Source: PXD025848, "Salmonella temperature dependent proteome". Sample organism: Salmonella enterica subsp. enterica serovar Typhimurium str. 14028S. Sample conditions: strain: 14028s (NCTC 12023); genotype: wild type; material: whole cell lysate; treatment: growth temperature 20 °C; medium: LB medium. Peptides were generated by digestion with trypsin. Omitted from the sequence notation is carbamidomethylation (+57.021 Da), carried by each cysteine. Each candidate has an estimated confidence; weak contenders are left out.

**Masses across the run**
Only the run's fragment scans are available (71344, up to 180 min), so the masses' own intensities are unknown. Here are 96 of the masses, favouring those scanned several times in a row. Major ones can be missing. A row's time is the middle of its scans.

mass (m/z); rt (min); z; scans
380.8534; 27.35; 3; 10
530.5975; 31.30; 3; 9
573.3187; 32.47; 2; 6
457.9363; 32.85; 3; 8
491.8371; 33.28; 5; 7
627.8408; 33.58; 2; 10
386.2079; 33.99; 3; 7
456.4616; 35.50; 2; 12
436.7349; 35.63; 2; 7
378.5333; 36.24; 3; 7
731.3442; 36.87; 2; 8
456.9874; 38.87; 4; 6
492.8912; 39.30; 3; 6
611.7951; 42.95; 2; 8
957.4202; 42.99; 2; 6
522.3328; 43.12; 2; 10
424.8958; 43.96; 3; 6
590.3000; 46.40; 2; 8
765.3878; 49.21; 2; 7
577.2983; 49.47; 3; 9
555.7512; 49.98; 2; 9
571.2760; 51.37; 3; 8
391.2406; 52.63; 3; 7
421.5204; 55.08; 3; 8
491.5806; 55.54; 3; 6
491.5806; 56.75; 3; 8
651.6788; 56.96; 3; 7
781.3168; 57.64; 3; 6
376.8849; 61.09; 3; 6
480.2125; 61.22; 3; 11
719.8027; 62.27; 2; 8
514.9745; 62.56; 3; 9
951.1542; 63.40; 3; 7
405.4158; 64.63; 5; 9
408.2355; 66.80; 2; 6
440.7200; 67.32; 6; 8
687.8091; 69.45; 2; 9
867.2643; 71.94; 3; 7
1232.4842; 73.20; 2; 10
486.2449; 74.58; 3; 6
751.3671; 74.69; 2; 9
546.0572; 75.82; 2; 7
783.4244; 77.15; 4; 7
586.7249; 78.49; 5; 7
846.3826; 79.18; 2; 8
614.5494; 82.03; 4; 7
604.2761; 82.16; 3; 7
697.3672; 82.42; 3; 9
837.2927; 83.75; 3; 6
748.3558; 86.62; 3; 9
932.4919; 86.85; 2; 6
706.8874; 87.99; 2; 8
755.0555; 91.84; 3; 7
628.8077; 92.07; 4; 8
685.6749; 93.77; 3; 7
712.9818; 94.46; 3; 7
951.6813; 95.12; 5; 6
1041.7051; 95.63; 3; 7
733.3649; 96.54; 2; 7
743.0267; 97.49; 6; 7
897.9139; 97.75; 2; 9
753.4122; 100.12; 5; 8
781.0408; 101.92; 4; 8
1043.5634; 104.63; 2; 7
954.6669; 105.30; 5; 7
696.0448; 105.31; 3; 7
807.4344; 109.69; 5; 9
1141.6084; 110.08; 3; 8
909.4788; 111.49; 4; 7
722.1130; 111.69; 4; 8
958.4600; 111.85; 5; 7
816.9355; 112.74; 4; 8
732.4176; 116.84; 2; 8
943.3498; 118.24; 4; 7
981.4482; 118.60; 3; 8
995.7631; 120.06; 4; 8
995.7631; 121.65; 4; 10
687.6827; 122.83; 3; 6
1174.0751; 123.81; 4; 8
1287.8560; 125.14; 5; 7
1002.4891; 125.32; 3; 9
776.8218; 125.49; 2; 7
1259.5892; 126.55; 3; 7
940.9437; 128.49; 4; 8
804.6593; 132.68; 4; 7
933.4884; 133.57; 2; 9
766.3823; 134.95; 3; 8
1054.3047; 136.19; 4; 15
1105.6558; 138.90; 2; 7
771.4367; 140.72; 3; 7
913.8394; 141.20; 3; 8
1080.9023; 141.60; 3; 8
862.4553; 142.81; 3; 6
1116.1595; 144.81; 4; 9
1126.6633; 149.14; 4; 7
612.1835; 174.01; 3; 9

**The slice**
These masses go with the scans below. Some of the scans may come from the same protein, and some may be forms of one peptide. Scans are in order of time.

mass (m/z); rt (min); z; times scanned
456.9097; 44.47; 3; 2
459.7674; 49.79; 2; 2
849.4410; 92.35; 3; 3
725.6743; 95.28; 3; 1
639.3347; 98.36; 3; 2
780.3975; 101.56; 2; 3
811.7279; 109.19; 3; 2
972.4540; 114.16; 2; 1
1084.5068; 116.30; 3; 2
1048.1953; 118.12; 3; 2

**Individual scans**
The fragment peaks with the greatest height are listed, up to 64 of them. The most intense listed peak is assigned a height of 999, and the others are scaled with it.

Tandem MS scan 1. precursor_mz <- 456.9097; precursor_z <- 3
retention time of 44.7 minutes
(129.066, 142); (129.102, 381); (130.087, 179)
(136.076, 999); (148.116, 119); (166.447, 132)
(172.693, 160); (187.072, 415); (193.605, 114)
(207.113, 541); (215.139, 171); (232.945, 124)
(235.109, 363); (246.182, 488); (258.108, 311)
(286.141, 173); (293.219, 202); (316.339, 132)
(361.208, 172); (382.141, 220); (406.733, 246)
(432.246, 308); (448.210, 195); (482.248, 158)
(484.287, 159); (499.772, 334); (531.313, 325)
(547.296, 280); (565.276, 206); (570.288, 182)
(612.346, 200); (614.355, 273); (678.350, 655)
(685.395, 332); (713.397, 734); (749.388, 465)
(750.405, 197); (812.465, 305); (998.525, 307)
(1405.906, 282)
Assignment: AGEIGEVTQVHTK 0.99
Assigned peaks:
129.066  b2
129.102  y1-18
130.087  y1-17
258.108  b3
286.141  GEV internal
406.733  y7(2+)
484.287  y4
499.772  y9(2+)
547.296  y10-18(2+)
612.346  y5
713.397  y6
812.465  y7
998.525  y9

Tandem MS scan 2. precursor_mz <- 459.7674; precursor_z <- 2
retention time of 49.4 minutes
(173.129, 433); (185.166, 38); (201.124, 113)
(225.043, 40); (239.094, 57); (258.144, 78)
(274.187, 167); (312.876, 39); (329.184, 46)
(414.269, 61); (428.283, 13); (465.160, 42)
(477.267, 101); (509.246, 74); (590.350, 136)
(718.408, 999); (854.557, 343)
Assignment: SLGALSATAK 0.90
Assigned peaks:
173.129  a2
201.124  b2
258.144  b3
329.184  b4
477.267  y5
590.350  y6
718.408  y8

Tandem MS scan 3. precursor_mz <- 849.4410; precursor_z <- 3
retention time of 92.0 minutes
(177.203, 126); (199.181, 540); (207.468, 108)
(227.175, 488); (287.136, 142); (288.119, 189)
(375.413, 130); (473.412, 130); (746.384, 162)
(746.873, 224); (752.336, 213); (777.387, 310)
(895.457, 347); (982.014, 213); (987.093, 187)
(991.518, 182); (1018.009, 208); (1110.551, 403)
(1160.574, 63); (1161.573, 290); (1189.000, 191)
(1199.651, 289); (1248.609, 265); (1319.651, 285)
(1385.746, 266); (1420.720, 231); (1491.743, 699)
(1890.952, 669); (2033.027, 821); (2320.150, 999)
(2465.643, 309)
Assignment: LLTGEAATNAIATADAATLSSNEGRK 0.90
Assigned peaks:
199.181  a2
227.175  b2
287.136  ATN internal
288.119  TGE internal
777.387  y7
895.457  y18(2+)
991.518  y9
1160.574  y24(2+)
1248.609  y12
1319.651  y13
1491.743  y15
1890.952  y19
2033.027  y21
2320.150  y24

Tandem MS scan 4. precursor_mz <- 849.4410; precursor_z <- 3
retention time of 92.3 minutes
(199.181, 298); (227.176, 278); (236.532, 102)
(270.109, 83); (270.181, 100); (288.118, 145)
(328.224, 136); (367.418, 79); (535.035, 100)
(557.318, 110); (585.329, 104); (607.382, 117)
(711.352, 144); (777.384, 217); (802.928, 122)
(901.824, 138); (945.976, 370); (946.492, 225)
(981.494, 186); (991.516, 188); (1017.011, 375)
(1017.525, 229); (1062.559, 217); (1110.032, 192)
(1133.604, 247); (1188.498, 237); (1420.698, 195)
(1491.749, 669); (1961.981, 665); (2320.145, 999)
The same precursor as scan 3 and at about the same time. Shared peaks include scan 3's b2, y7, y9, y15 and y24.
Assignment: LLTGEAATNAIATADAATLSSNEGRK 0.90
Assigned peaks:
199.181  a2
227.176  b2
270.109  TGE-18 internal
288.118  TGE internal
328.224  b3
585.329  b6
777.384  y7
802.928  y16(2+)
945.976  y19(2+)
981.494  y20(2+)
991.516  y9
1017.011  y21(2+)
1062.559  y10
1110.032  y23(2+)
1133.604  y11
1420.698  y14
1491.749  y15
1961.981  y20
2320.145  y24

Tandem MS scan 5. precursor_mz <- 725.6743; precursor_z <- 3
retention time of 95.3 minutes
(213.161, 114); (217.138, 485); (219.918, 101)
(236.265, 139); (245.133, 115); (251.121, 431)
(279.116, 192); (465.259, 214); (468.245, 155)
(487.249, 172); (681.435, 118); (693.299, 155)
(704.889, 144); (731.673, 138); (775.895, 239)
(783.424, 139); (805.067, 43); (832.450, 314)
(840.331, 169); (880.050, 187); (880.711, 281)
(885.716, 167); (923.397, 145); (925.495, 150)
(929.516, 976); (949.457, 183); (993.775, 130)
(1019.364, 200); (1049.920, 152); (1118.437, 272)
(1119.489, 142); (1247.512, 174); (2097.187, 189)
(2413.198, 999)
Assignment: MFACEHENVQPDILCLAK 0.90
Assigned peaks:
251.121  a2
279.116  b2
465.259  y8(2+)
832.450  y7
929.516  y8
1019.364  b8
1118.437  b9

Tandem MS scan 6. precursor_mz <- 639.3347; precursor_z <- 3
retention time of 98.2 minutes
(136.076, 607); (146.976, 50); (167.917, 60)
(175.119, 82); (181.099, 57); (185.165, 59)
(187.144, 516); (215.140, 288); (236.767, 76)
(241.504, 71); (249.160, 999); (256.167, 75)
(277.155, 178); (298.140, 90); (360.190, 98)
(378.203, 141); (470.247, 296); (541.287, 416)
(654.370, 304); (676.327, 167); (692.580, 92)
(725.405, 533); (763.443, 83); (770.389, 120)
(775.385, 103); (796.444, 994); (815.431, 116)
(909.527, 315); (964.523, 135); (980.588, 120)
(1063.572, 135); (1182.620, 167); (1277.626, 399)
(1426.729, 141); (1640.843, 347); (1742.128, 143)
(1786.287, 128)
Assignment: YITIENSDALAALAGHTR 0.99
Assigned peaks:
136.076  imm(Y)
175.119  y1
187.144  IT-28 internal
215.140  IT internal
249.160  a2
256.167  ALA internal
277.155  b2
360.190  b3-18
378.203  b3
470.247  y4
541.287  y5
654.370  y6
725.405  y7
796.444  y8
909.527  y9
1182.620  y12
1640.843  b16

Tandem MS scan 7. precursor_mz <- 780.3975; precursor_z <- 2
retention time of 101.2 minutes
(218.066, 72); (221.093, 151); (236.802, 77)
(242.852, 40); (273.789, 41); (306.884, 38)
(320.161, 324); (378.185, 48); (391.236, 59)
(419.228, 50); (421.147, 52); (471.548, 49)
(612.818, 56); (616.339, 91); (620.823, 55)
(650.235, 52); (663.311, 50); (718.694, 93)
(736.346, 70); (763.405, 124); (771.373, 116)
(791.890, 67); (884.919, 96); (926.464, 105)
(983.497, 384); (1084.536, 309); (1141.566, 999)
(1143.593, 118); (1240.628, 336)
Assignment: YGVVGTGYFGAELAR 0.99
Assigned peaks:
221.093  b2
320.161  b3
391.236  a4
419.228  b4
616.339  y6
620.823  y12(2+)
763.405  y7
926.464  y8
983.497  y9
1084.536  y10
1141.566  y11
1240.628  y12

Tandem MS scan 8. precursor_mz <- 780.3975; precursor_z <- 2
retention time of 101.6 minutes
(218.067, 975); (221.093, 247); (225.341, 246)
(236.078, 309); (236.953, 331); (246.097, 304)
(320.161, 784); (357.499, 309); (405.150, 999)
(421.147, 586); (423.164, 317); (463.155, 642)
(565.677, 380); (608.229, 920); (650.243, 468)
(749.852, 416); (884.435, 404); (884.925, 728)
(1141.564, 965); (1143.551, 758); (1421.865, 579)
Same precursor as scan 7 and at about the same time. Shared peaks include scan 7's b2, b3 and y11.
Assignment: YGVVGTGYFGAELAR 0.60 / anything else 0.40
Assigned peaks:
221.093  b2
320.161  b3
1141.564  y11

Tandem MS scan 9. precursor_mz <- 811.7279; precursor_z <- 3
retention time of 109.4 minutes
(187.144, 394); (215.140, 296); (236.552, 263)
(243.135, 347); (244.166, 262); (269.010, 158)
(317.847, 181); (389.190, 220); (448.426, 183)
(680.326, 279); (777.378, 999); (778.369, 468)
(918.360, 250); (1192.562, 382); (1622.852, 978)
Assignment: LEMQYLHDVIN(+0.98)GLEPGEEFAK 0.55 / anything else 0.45
Assigned peaks:
215.140  a2
243.135  b2
389.190  y7(2+)
680.326  y6
777.378  y7
778.369  b6

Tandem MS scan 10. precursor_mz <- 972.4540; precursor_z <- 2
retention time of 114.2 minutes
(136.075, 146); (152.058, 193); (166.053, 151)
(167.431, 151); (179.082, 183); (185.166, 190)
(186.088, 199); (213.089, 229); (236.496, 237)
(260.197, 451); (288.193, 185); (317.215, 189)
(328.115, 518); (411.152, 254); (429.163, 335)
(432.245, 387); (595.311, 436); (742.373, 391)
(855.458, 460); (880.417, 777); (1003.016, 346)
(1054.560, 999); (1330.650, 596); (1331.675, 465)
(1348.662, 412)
Assignment: ANPDDTFEAQLFYGDLK 0.99
Assigned peaks:
136.075  imm(Y)
186.088  b2
213.089  PD internal
260.197  y2
328.115  PDD internal
429.163  PDDT internal
432.245  y4
595.311  y5
742.373  y6
855.458  y7
1054.560  y9
1330.650  y11

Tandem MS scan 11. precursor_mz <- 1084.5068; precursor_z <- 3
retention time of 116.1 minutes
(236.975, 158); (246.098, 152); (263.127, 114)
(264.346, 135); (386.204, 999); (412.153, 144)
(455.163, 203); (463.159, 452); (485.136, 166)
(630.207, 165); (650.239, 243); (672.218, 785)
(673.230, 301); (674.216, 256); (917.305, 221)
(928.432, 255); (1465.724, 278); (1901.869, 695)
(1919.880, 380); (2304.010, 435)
Assignment: unidentified

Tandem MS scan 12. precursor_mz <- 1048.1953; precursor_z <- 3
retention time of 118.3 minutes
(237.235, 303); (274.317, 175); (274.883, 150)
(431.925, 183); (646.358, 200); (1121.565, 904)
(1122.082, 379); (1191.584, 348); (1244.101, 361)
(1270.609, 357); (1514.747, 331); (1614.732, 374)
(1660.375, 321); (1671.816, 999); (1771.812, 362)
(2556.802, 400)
Assignment: VNESLLSGTPINFVGTATAGTDHVDEAWLK 0.60 / anything else 0.40
Assigned peaks:
646.358  y5
1121.565  y21(2+)
1191.584  b24(2+)
1244.101  y24(2+)
1270.609  y11
1671.816  y16

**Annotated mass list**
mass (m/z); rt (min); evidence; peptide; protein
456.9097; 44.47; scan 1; AGEIGEVTQVHTK; Dehydrogenase (A0A0F6AZW1)
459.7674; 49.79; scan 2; SLGALSATAK; patA
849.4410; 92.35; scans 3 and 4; LLTGEAATNAIATADAATLSSNEGRK; Dehydrogenase (A0A0F6AZW1)
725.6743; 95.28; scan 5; MFACEHENVQPDILCLAK; patA
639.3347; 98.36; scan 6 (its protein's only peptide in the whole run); YITIENSDALAALAGHTR; fnr (rests on one peptide)
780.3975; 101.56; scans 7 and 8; YGVVGTGYFGAELAR; Dehydrogenase (A0A0F6AZW1)
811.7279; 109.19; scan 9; LEMQYLHDVIN(+0.98)GLEPGEEFAK (uncertain); Dehydrogenase (A0A0F6AZW1), if the peptide is right
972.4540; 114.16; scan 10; ANPDDTFEAQLFYGDLK; yhhX
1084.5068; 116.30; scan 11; unknown; -
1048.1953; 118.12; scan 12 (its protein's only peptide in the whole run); VNESLLSGTPINFVGTATAGTDHVDEAWLK (uncertain); pdxB, if the peptide is right (rests on one peptide)

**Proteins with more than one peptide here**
- Scans 1, 3, 4 and 7: 3 peptides of Dehydrogenase (STM14_1296, A0A0F6AZW1). These scans cover residues 5-19, 136-148 and 335-360 of its 368 residues. Scans 8 and 9 may belong here too.
- Scans 2 and 5: 2 peptides of Putrescine aminotransferase (patA, Q8ZLX7). These scans cover residues 184-193 and 283-300 of its 459 residues.